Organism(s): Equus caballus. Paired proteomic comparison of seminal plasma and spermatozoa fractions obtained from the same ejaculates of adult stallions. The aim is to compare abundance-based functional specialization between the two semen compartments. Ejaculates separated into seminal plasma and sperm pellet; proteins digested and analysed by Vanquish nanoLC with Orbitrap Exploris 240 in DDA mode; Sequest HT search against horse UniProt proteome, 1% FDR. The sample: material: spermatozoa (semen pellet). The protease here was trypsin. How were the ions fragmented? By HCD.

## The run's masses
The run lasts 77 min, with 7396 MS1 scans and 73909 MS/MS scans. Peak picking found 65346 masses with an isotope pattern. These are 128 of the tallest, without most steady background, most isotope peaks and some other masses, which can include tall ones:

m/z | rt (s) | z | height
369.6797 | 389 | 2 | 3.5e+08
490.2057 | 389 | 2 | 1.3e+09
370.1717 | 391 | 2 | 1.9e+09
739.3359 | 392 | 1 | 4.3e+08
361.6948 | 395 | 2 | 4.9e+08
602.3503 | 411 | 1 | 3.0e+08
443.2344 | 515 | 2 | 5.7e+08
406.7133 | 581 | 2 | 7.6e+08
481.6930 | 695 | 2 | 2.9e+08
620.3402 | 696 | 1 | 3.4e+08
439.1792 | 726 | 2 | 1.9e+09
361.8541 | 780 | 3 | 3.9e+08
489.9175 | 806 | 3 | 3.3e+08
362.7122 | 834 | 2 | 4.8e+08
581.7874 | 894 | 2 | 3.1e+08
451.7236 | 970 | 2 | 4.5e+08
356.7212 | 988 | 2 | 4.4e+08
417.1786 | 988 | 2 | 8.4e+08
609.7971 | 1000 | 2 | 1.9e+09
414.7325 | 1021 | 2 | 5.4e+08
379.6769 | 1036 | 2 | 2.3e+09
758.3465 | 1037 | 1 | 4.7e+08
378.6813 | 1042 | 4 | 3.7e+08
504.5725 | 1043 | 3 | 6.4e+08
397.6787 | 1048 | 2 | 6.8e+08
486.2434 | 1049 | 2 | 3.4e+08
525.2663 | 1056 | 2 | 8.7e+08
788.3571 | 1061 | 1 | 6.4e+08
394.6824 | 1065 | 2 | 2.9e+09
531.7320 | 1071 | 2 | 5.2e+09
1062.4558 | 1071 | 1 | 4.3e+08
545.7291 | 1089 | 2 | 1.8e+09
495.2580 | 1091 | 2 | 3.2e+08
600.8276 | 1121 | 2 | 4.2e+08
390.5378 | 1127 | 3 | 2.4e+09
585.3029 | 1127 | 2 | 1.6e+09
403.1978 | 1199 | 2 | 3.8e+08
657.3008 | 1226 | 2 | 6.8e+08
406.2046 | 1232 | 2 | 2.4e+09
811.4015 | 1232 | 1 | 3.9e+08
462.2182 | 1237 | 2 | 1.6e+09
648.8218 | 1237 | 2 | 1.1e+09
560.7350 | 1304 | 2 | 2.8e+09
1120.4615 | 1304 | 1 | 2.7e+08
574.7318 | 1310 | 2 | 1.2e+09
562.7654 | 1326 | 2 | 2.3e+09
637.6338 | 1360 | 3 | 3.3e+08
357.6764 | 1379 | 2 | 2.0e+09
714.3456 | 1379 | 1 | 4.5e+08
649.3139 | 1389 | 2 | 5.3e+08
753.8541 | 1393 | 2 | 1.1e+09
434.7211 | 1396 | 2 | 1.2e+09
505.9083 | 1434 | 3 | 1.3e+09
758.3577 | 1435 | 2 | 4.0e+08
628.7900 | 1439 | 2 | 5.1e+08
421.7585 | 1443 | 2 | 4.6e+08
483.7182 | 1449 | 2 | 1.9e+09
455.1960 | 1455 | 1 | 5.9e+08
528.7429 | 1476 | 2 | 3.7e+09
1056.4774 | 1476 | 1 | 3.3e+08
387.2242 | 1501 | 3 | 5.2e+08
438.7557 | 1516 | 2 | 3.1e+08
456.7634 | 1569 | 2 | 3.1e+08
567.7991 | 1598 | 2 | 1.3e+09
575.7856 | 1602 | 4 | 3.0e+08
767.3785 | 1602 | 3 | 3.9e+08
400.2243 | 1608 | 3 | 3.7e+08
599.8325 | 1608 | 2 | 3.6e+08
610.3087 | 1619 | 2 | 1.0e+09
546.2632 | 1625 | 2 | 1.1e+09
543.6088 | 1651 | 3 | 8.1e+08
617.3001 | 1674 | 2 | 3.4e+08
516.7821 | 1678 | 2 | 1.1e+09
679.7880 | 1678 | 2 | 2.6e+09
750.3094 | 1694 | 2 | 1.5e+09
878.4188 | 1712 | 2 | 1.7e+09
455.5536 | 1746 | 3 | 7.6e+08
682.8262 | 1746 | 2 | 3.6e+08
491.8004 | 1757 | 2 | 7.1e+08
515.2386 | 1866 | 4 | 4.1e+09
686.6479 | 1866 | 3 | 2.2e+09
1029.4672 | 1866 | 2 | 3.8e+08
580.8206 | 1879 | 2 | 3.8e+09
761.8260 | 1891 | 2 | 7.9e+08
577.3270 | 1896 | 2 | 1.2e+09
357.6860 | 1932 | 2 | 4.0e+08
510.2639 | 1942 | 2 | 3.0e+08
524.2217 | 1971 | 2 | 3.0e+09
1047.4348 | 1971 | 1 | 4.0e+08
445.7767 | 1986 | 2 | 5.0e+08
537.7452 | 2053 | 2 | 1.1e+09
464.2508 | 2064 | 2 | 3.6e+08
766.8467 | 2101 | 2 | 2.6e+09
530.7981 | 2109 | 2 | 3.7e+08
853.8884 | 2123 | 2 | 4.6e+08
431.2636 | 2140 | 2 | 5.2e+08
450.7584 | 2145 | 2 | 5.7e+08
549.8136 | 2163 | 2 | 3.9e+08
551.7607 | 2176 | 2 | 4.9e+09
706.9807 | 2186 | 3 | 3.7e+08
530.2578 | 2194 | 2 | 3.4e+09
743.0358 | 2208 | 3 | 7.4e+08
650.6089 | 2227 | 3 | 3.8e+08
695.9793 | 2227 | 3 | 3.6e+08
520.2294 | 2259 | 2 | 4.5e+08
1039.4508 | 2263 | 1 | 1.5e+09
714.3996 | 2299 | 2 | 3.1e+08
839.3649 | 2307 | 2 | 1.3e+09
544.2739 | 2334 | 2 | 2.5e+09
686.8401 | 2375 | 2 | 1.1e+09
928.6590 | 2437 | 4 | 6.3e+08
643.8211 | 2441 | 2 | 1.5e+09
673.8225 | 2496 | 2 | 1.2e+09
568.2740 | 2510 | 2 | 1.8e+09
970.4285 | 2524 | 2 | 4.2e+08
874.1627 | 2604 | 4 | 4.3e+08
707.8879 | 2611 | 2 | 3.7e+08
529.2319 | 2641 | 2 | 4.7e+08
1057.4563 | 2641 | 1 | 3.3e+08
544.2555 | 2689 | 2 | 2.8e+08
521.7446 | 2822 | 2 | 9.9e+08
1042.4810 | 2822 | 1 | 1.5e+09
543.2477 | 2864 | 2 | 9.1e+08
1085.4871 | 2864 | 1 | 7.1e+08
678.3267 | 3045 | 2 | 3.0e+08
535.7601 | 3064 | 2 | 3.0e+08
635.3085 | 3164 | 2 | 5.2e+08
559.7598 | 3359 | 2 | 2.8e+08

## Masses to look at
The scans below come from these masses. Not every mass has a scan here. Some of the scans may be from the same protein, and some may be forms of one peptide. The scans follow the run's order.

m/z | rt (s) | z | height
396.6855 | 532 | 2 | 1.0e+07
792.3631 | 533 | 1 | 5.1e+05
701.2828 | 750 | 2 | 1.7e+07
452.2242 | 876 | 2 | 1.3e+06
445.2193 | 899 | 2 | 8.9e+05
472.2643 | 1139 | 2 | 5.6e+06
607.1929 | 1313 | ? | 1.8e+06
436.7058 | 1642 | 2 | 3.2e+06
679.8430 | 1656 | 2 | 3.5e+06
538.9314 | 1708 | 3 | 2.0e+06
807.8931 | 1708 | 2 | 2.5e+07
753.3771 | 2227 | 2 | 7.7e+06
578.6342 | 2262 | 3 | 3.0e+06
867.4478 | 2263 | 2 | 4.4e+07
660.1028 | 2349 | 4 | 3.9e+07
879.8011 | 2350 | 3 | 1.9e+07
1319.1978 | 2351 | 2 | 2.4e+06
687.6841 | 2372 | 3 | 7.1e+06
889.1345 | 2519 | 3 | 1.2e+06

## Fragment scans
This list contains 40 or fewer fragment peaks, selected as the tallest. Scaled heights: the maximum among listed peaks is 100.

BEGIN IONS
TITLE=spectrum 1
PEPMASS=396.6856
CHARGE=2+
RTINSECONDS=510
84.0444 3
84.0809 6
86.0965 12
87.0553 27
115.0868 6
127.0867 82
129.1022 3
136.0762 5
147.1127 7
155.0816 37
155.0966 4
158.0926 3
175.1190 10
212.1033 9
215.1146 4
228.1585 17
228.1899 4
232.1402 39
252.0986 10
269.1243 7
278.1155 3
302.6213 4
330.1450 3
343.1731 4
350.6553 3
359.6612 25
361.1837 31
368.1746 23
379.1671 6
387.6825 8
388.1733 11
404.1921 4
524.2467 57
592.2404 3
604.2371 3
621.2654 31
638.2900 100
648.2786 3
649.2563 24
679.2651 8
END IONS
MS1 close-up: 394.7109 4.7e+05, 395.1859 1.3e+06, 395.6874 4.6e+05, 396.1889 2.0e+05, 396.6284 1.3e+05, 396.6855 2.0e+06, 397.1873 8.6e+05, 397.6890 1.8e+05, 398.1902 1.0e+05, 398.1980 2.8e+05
Peak identities: 175.12 (y1); 232.14 (y2); 361.18 (y3); 524.25 (y4); 638.29 (y5); 368.17 (y6++); 155.08 (b2); 269.12 (b3); 158.09 (y1-NH3); 215.11 (y2-NH3); 343.17 (y3-H2O); 621.27 (y5-NH3); 359.66 (y6-NH3++); 252.10 (b3-NH3); 127.09 (a2); 387.68 (precursor-H2O++); 388.17 (precursor-NH3++); 212.10 (int PN); 278.12 (int NY); 84.04 (E-H2O immonium); 87.06 (N immonium); 136.08 (Y immonium)
First choice: GPNYEGR
Match confidence: firm

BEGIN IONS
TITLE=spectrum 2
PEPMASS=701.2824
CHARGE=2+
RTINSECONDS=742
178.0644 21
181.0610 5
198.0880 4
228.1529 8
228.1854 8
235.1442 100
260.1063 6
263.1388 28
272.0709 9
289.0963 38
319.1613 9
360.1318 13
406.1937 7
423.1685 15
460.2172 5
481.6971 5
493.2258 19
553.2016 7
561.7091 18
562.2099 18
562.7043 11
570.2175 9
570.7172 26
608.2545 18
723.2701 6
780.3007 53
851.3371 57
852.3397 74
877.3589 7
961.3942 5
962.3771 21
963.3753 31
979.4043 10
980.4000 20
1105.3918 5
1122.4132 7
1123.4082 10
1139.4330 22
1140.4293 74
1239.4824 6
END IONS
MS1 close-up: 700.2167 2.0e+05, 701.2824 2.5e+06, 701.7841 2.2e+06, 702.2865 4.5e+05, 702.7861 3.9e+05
Peak identities: 319.16 (y3); 406.19 (y4); 493.23 (y5); 608.25 (y6); 780.30 (y8); 851.34 (y9); 979.40 (y10); 1139.43 (y11); 570.22 (y11++); 263.14 (b2); 423.17 (b3); 1140.43 (b11); 961.39 (y10-H2O); 962.38 (y10-NH3); 561.71 (y11-NH3++); 1122.41 (b11-H2O); 1123.41 (b11-NH3); 235.14 (a2); 260.11 (int VC[Carbamidomethyl]); 289.10 (int C[Carbamidomethyl]Q); 360.13 (int C[Carbamidomethyl]QA); 562.21 (y11-NH3++ isotope)
First choice: YVC[Carbamidomethyl]QAGDDSSGDK
Match confidence: firm

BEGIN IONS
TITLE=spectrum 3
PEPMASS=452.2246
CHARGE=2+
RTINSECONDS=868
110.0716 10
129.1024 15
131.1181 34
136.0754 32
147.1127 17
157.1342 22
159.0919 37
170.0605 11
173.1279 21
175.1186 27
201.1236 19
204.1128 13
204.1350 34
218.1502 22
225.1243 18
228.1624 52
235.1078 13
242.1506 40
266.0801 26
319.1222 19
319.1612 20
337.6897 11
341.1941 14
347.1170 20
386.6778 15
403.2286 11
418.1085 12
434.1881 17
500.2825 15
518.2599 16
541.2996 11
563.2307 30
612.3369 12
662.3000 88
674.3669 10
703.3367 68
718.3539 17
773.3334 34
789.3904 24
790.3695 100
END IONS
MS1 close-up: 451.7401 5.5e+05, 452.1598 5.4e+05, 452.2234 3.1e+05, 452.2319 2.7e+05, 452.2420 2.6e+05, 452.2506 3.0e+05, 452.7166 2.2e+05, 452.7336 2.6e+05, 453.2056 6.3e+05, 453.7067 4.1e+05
Peak identities: 147.11 (y1); 204.14 (y2); 319.16 (y3); 434.19 (y4); 563.23 (y5); 662.30 (y6); 242.15 (b2); 129.10 (y1-H2O); 773.33 (y7-NH3); 386.68 (y7-H2O++); 225.12 (b2-NH3)
First choice: LQVEDDGK
Match confidence: firm

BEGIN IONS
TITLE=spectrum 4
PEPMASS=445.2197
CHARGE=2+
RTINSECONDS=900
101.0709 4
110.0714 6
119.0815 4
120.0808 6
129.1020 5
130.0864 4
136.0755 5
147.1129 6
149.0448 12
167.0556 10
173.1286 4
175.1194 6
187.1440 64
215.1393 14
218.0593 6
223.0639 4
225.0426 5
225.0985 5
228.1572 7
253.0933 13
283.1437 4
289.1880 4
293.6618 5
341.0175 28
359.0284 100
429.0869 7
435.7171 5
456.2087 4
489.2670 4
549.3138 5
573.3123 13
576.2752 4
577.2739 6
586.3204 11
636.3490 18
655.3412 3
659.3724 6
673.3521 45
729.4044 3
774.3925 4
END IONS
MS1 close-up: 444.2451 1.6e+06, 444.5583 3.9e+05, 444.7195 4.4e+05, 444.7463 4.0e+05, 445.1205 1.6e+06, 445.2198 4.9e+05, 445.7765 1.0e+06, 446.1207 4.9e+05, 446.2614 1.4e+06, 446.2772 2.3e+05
Peak identities: 175.12 (y1); 573.31 (y5); 729.40 (y7); 218.06 (b2); 655.34 (y6-NH3)
First choice: C[Carbamidomethyl]GVGINNR
Match confidence: good

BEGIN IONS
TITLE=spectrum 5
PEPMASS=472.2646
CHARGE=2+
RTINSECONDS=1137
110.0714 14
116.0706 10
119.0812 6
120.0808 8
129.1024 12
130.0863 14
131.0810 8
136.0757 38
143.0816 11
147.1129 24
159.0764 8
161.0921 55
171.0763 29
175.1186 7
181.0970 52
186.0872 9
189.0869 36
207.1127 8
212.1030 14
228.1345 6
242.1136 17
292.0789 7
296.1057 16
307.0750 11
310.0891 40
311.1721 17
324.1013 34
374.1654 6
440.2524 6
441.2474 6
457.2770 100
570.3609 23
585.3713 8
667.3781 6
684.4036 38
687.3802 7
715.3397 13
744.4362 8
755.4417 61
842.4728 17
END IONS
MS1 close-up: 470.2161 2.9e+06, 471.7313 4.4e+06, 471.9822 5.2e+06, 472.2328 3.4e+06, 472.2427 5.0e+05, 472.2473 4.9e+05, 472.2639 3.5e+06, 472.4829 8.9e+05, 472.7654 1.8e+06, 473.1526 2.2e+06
Peak identities: 147.11 (y1); 457.28 (y4); 570.36 (y5); 684.40 (y6); 755.44 (y7); 842.47 (y8); 189.09 (b2); 374.17 (b4); 129.10 (y1-H2O); 130.09 (y1-NH3); 440.25 (y4-NH3); 667.38 (y6-NH3); 171.08 (b2-H2O); 242.11 (b3-H2O); 161.09 (a2); 131.08 (int SA-CO); 159.08 (int SA); 186.09 (int AN); 212.10 (int PN); 228.13 (int NL); 311.17 (int PNV)
First choice: TSANLPNVK
Match confidence: firm

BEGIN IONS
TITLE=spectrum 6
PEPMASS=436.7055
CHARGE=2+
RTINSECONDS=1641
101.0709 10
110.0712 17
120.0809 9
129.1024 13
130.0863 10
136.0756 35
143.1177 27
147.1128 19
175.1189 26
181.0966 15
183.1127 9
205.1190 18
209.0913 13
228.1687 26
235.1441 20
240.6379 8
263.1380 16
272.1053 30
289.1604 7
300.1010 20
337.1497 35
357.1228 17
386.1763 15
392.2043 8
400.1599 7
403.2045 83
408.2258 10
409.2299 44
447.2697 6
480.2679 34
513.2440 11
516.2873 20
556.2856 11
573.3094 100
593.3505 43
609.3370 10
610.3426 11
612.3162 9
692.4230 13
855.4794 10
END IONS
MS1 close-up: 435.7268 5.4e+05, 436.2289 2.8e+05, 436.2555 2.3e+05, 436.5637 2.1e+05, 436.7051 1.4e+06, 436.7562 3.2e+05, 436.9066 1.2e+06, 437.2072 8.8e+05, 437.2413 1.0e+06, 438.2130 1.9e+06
Peak identities: 175.12 (y1); 289.16 (y2); 403.20 (y3); 516.29 (y4); 573.31 (y5); 300.10 (b3); 357.12 (b4); 386.18 (y3-NH3); 556.29 (y5-NH3); 272.11 (a3)
First choice: C[Pyro-carbamidomethyl]GVGINNR
Match confidence: fair

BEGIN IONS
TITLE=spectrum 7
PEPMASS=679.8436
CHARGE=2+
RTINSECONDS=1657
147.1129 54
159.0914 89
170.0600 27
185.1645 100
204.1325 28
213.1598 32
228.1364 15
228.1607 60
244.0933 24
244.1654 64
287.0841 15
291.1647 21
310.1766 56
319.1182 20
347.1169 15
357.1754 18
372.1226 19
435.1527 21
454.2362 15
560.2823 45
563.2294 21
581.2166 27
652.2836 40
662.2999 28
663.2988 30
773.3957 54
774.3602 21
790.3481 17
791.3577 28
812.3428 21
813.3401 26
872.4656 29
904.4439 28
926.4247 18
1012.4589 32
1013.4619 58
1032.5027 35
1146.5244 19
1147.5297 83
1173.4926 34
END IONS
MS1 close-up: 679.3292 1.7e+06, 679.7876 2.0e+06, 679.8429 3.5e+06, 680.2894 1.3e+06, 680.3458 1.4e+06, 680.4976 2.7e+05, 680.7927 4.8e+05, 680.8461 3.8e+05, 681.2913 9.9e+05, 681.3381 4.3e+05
Compared with scan 3, the neutral mass is about 455.24 Da heavier. Shared peaks include that scan's y1, y2, y5 and y6.
Peak identities: 147.11 (y1); 204.13 (y2); 563.23 (y5); 662.30 (y6); 790.35 (y7); 1146.52 (y10); 213.16 (b2); 310.18 (b3-H2O); 185.16 (a2); 357.18 (int IDQ)
First choice: VIDQLQVEDDGK
Match confidence: firm

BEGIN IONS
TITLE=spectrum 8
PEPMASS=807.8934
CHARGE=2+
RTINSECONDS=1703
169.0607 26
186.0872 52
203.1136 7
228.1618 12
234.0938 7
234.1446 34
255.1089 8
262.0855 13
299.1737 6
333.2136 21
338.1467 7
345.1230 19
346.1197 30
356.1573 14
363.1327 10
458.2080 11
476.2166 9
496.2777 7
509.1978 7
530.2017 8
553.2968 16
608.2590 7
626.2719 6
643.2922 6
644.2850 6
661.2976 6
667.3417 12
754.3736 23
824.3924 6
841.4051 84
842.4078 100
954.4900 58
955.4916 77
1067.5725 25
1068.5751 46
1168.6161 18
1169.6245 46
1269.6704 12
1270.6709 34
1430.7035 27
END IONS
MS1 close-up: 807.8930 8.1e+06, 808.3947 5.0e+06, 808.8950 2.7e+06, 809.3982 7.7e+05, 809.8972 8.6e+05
Peak identities: 234.14 (y2); 333.21 (y3); 496.28 (y4); 553.30 (y5); 667.34 (y6); 754.37 (y7); 841.41 (y8); 954.49 (y9); 1067.57 (y10); 1168.62 (y11); 1269.67 (y12); 186.09 (b2); 346.12 (b3); 661.30 (b6); 169.06 (b2-NH3); 530.20 (b5-H2O); 643.29 (b6-H2O); 262.09 (int C[Carbamidomethyl]T); 345.12 (int C[Carbamidomethyl]TT-H2O); 363.13 (int C[Carbamidomethyl]TT); 476.22 (int C[Carbamidomethyl]TTL)
First choice: GQC[Carbamidomethyl]TTLISSNGYVSK
Match confidence: firm

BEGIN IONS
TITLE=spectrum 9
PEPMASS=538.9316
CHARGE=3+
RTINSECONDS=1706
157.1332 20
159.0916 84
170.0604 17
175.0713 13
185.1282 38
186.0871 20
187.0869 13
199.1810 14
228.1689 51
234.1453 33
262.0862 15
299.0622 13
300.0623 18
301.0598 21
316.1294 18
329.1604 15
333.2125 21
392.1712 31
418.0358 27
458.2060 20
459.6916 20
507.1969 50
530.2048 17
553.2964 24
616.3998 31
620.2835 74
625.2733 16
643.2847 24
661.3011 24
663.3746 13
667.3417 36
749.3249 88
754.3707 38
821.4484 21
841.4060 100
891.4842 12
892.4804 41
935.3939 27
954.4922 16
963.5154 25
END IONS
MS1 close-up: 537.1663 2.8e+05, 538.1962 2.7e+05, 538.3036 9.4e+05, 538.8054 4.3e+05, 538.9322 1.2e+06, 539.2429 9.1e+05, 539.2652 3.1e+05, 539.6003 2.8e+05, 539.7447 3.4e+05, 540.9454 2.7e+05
The same neutral mass as scan 8, in a different charge state and at about the same time. Shared peaks include that scan's b6, y2, y3, y5, y6, y7, y8 and y9.
Peak identities: 234.15 (y2); 333.21 (y3); 553.30 (y5); 667.34 (y6); 754.37 (y7); 841.41 (y8); 954.49 (y9); 186.09 (b2); 661.30 (b6); 530.20 (b5-H2O); 643.28 (b6-H2O)
First choice: GQC[Carbamidomethyl]TTLISSNGYVSK
Match confidence: firm
Likely also present: AAWEIDC[Carbamidomethyl]GR/2 at m/z 539.24, with 329.16 (b3); 392.17 (y3); 458.21 (b4); 507.20 (y4); 620.28 (y5); 749.32 (y6)

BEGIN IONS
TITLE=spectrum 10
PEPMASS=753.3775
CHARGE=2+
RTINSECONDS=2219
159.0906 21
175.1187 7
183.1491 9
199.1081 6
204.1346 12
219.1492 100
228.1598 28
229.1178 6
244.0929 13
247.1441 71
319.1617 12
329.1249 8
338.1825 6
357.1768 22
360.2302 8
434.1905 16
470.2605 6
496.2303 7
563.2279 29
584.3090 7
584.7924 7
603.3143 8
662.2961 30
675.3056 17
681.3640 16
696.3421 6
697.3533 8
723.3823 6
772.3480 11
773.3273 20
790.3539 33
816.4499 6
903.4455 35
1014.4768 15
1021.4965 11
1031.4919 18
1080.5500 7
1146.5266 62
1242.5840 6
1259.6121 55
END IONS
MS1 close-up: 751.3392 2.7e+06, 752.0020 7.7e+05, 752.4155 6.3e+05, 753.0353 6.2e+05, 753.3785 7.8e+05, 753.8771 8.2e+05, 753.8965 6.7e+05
Compared with scan 7, the neutral mass is about 147.07 Da heavier. The peaks in common include scan 7's y2, y5, y6, y7 and y10. Shifted by that mass: that scan's b2 to 360.23 (b3 here).
Peak identities: 204.13 (y2); 319.16 (y3); 434.19 (y4); 563.23 (y5); 662.30 (y6); 790.35 (y7); 903.45 (y8); 1031.49 (y9); 1146.53 (y10); 1259.61 (y11); 247.14 (b2); 360.23 (b3); 603.31 (b5); 772.35 (y7-H2O); 773.33 (y7-NH3); 1014.48 (y9-NH3); 1242.58 (y11-NH3); 219.15 (a2); 229.12 (int ID); 244.09 (int DQ); 357.18 (int IDQ); 470.26 (int IDQL)
First choice: FVIDQLQVEDDGK
Match confidence: firm

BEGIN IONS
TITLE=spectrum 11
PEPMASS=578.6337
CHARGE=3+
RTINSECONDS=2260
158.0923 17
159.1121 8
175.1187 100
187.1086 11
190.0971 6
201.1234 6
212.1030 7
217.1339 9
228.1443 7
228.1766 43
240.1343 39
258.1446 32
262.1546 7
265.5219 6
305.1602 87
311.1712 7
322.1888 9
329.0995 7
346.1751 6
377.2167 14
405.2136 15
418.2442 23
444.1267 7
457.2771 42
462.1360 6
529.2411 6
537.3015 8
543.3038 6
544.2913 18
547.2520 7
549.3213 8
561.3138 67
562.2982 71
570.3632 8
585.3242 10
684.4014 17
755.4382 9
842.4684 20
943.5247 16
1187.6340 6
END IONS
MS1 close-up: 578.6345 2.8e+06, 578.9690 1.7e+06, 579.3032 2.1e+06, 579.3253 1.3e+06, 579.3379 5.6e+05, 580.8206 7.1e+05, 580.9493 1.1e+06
Relative to scan 5, the neutral mass is about 790.36 Da heavier. Recurring here: that scan's y4, y5, y6, y7 and y8.
Peak identities: 457.28 (y4); 570.36 (y5); 684.40 (y6); 755.44 (y7); 842.47 (y8); 943.52 (y9); 1187.63 (y11); 187.11 (b2); 547.25 (b5); 585.32 (y11-H2O++); 529.24 (b5-H2O); 159.11 (a2)
First choice: VSISC[Carbamidomethyl]PFTSANLPNVK
Match confidence: firm

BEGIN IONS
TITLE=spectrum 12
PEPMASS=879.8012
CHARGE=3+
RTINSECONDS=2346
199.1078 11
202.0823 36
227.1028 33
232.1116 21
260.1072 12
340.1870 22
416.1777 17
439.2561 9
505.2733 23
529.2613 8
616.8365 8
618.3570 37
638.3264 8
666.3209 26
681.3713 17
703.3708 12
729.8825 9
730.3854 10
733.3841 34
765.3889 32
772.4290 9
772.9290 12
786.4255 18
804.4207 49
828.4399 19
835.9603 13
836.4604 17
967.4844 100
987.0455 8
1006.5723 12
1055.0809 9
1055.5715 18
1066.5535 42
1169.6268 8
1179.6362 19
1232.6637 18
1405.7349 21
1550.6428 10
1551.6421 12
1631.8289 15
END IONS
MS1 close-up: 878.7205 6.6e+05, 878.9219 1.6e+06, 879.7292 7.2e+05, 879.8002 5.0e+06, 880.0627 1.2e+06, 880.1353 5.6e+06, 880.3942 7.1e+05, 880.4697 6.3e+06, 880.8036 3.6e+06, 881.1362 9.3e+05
Peak identities: 505.27 (y5); 618.36 (y6); 733.38 (y7); 804.42 (y8); 967.48 (y9); 1066.55 (y10); 1179.64 (y11); 1405.73 (y13); 703.37 (y13++); 1631.83 (y15); 202.08 (b2); 416.18 (b4); 529.26 (b5); 666.32 (b6); 765.39 (b7); 1006.57 (b9); 1232.66 (b11); 616.84 (b11++); 729.88 (b13++); 786.43 (b14++); 835.96 (b15++); 638.33 (a6); 199.11 (int PE-CO); 227.10 (int PE); 340.19 (int PEL); 439.26 (int PELV); 730.39 (b13++ isotope); 836.46 (b15++ isotope)
First choice: SNVDLHVLKPEPELVYADLGSSVR
Match confidence: firm

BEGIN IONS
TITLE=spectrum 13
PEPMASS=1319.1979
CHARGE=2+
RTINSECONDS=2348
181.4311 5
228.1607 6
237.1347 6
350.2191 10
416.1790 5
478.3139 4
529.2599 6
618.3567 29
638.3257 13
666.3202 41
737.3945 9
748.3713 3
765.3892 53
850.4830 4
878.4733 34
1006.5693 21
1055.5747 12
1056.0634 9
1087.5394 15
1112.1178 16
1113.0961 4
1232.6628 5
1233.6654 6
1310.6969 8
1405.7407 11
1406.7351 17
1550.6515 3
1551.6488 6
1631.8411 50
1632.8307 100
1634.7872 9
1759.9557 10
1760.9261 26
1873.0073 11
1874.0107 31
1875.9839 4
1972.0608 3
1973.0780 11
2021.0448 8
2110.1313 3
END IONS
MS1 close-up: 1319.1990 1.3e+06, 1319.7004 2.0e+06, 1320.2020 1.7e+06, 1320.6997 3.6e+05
Same neutral mass as scan 12, in a different charge state and at about the same time. Recurring here: scan 12's b5, b6, b7, b9, b11, y6, y13 and y15.
Peak identities: 618.36 (y6); 1405.74 (y13); 1631.84 (y15); 1873.01 (y17); 1972.06 (y18); 416.18 (b4); 529.26 (b5); 666.32 (b6); 765.39 (b7); 878.47 (b8); 1006.57 (b9); 1232.66 (b11); 638.33 (a6); 737.39 (a7); 850.48 (a8); 237.13 (int HV); 350.22 (int LHV); 478.31 (int HVLK); 1233.67 (b11 isotope); 1406.74 (y13 isotope)
First choice: SNVDLHVLKPEPELVYADLGSSVR
Match confidence: good

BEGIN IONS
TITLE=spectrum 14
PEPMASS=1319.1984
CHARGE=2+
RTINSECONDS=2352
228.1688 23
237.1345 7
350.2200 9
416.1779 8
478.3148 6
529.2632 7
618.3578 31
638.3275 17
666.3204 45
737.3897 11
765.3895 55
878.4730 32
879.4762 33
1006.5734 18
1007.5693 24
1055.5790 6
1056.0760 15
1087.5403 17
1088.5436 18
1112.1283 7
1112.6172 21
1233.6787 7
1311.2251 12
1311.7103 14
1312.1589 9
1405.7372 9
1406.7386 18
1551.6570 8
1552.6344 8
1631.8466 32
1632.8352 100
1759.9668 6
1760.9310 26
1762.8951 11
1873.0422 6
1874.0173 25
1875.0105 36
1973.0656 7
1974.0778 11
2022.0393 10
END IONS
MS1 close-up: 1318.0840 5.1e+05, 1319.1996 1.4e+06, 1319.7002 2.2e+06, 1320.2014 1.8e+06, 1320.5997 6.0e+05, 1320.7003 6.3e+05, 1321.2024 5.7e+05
The same neutral mass as scan 12, in a different charge state and at about the same time. The peaks in common include scan 12's b4, b5, b6, b7, b9, y6, y13 and y15.
Peak identities: 618.36 (y6); 1405.74 (y13); 1631.85 (y15); 416.18 (b4); 529.26 (b5); 666.32 (b6); 765.39 (b7); 878.47 (b8); 1006.57 (b9); 1311.71 (b12-H2O); 638.33 (a6); 350.22 (int LHV); 478.31 (int HVLK); 879.48 (b8 isotope)
First choice: SNVDLHVLKPEPELVYADLGSSVR
Match confidence: good

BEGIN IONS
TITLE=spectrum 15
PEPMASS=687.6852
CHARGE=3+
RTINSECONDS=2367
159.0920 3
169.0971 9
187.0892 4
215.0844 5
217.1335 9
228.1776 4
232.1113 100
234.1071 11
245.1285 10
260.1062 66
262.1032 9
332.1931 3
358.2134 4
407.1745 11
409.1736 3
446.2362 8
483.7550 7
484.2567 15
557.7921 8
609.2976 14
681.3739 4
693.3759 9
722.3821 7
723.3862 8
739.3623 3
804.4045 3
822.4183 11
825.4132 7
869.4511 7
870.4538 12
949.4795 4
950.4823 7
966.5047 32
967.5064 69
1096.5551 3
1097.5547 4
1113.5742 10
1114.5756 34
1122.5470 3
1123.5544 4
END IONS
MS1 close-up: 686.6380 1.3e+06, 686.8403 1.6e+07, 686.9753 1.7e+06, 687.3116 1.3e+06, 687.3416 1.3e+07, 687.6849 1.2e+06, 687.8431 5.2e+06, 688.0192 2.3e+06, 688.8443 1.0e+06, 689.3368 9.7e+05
Peak identities: 693.38 (y7); 822.42 (y8); 1123.55 (y11); 825.41 (b8); 804.40 (y8-H2O); 484.26 (b5-H2O); 1122.55 (b11-H2O)
First choice: SPIFGPPEIDSVEGTSTSIK
Match confidence: tentative
Likely also present: C[Carbamidomethyl]VFPFIYNGQK/2 at m/z 686.84, with 260.11 (b2); 332.19 (y3); 407.17 (b3); 446.24 (y4); 609.30 (y5); 722.38 (y6); 869.45 (y7); 966.50 (y8); 1113.57 (y9)

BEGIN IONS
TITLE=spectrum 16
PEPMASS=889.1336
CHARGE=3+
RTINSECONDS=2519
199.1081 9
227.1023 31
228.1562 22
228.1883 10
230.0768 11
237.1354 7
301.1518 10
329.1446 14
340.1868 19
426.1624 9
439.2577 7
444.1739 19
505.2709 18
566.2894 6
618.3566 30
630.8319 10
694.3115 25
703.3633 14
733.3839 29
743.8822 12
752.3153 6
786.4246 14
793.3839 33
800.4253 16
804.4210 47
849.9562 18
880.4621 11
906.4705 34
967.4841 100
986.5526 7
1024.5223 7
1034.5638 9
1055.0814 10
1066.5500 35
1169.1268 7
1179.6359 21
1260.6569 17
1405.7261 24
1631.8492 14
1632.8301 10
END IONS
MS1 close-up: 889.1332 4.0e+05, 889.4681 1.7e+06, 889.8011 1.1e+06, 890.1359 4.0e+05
Compared with scan 14, this peptide measures about 28.00 Da heavier. Shared peaks include that scan's y6, y13 and y15. Moved by the same mass: that scan's b4 to 444.17, b6 to 694.31, b7 to 793.38, b8 to 906.47, b9 to 1034.56.
Peak identities: 505.27 (y5); 618.36 (y6); 733.38 (y7); 804.42 (y8); 967.48 (y9); 1066.55 (y10); 1179.64 (y11); 1405.73 (y13); 703.36 (y13++); 1631.85 (y15); 880.46 (y16++); 986.55 (y18++); 1055.08 (y19++); 1169.13 (y21++); 230.08 (b2); 329.14 (b3); 444.17 (b4); 694.31 (b6); 793.38 (b7); 906.47 (b8); 1034.56 (b9); 1260.66 (b11); 630.83 (b11++); 743.88 (b13++); 800.43 (b14++); 849.96 (b15++); 1024.52 (b18++); 426.16 (b4-H2O); 301.15 (a3); 199.11 (int PE-CO); 227.10 (int PE); 237.14 (int HV); 340.19 (int PEL); 439.26 (int PELV)
First choice: [Formyl]-SNVDLHVLKPEPELVYADLGSSVR
Match confidence: fair
Could also be: S[Formyl]NVDLHVLKPEPELVYADLGSSVR (speculative)
Same sequence; the site is what is uncertain.

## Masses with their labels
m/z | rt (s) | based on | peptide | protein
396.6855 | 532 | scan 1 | GPNYEGR | PIGR
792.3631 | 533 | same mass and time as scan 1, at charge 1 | GPNYEGR | PIGR
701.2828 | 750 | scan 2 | YVC[Carbamidomethyl]QAGDDSSGDK | PIGR
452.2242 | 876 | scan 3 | LQVEDDGK | PIGR
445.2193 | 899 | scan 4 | C[Carbamidomethyl]GVGINNR | PIGR
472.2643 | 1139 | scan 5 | TSANLPNVK | PIGR
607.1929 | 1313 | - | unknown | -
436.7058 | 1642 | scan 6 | C[Pyro-carbamidomethyl]GVGINNR (uncertain) | PIGR, if the peptide is right
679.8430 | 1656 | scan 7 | VIDQLQVEDDGK | PIGR
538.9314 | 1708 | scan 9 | GQC[Carbamidomethyl]TTLISSNGYVSK | PIGR
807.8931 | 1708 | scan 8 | GQC[Carbamidomethyl]TTLISSNGYVSK | PIGR
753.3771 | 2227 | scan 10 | FVIDQLQVEDDGK | PIGR
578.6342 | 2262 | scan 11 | VSISC[Carbamidomethyl]PFTSANLPNVK | PIGR
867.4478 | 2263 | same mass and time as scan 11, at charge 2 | VSISC[Carbamidomethyl]PFTSANLPNVK | PIGR
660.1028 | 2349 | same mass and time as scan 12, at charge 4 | SNVDLHVLKPEPELVYADLGSSVR | PIGR
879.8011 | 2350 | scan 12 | SNVDLHVLKPEPELVYADLGSSVR | PIGR
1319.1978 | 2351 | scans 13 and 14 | SNVDLHVLKPEPELVYADLGSSVR | PIGR
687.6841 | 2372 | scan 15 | SPIFGPPEIDSVEGTSTSIK (uncertain) | PIGR, if the peptide is right
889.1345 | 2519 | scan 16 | [Formyl]-SNVDLHVLKPEPELVYADLGSSVR (site uncertain) | PIGR

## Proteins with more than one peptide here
- Scans 1, 2, 3, 4, 5, 7, 8, 9, 10, 11, 12, 13, 14 and 16: 10 peptides of Polymeric immunoglobulin receptor (PIGR, A0A9L0T780). These scans cover residues 162-176, 210-217, 248-263, 285-291 and 306-355 of its 862 residues. Scans 6 and 15 may belong here too.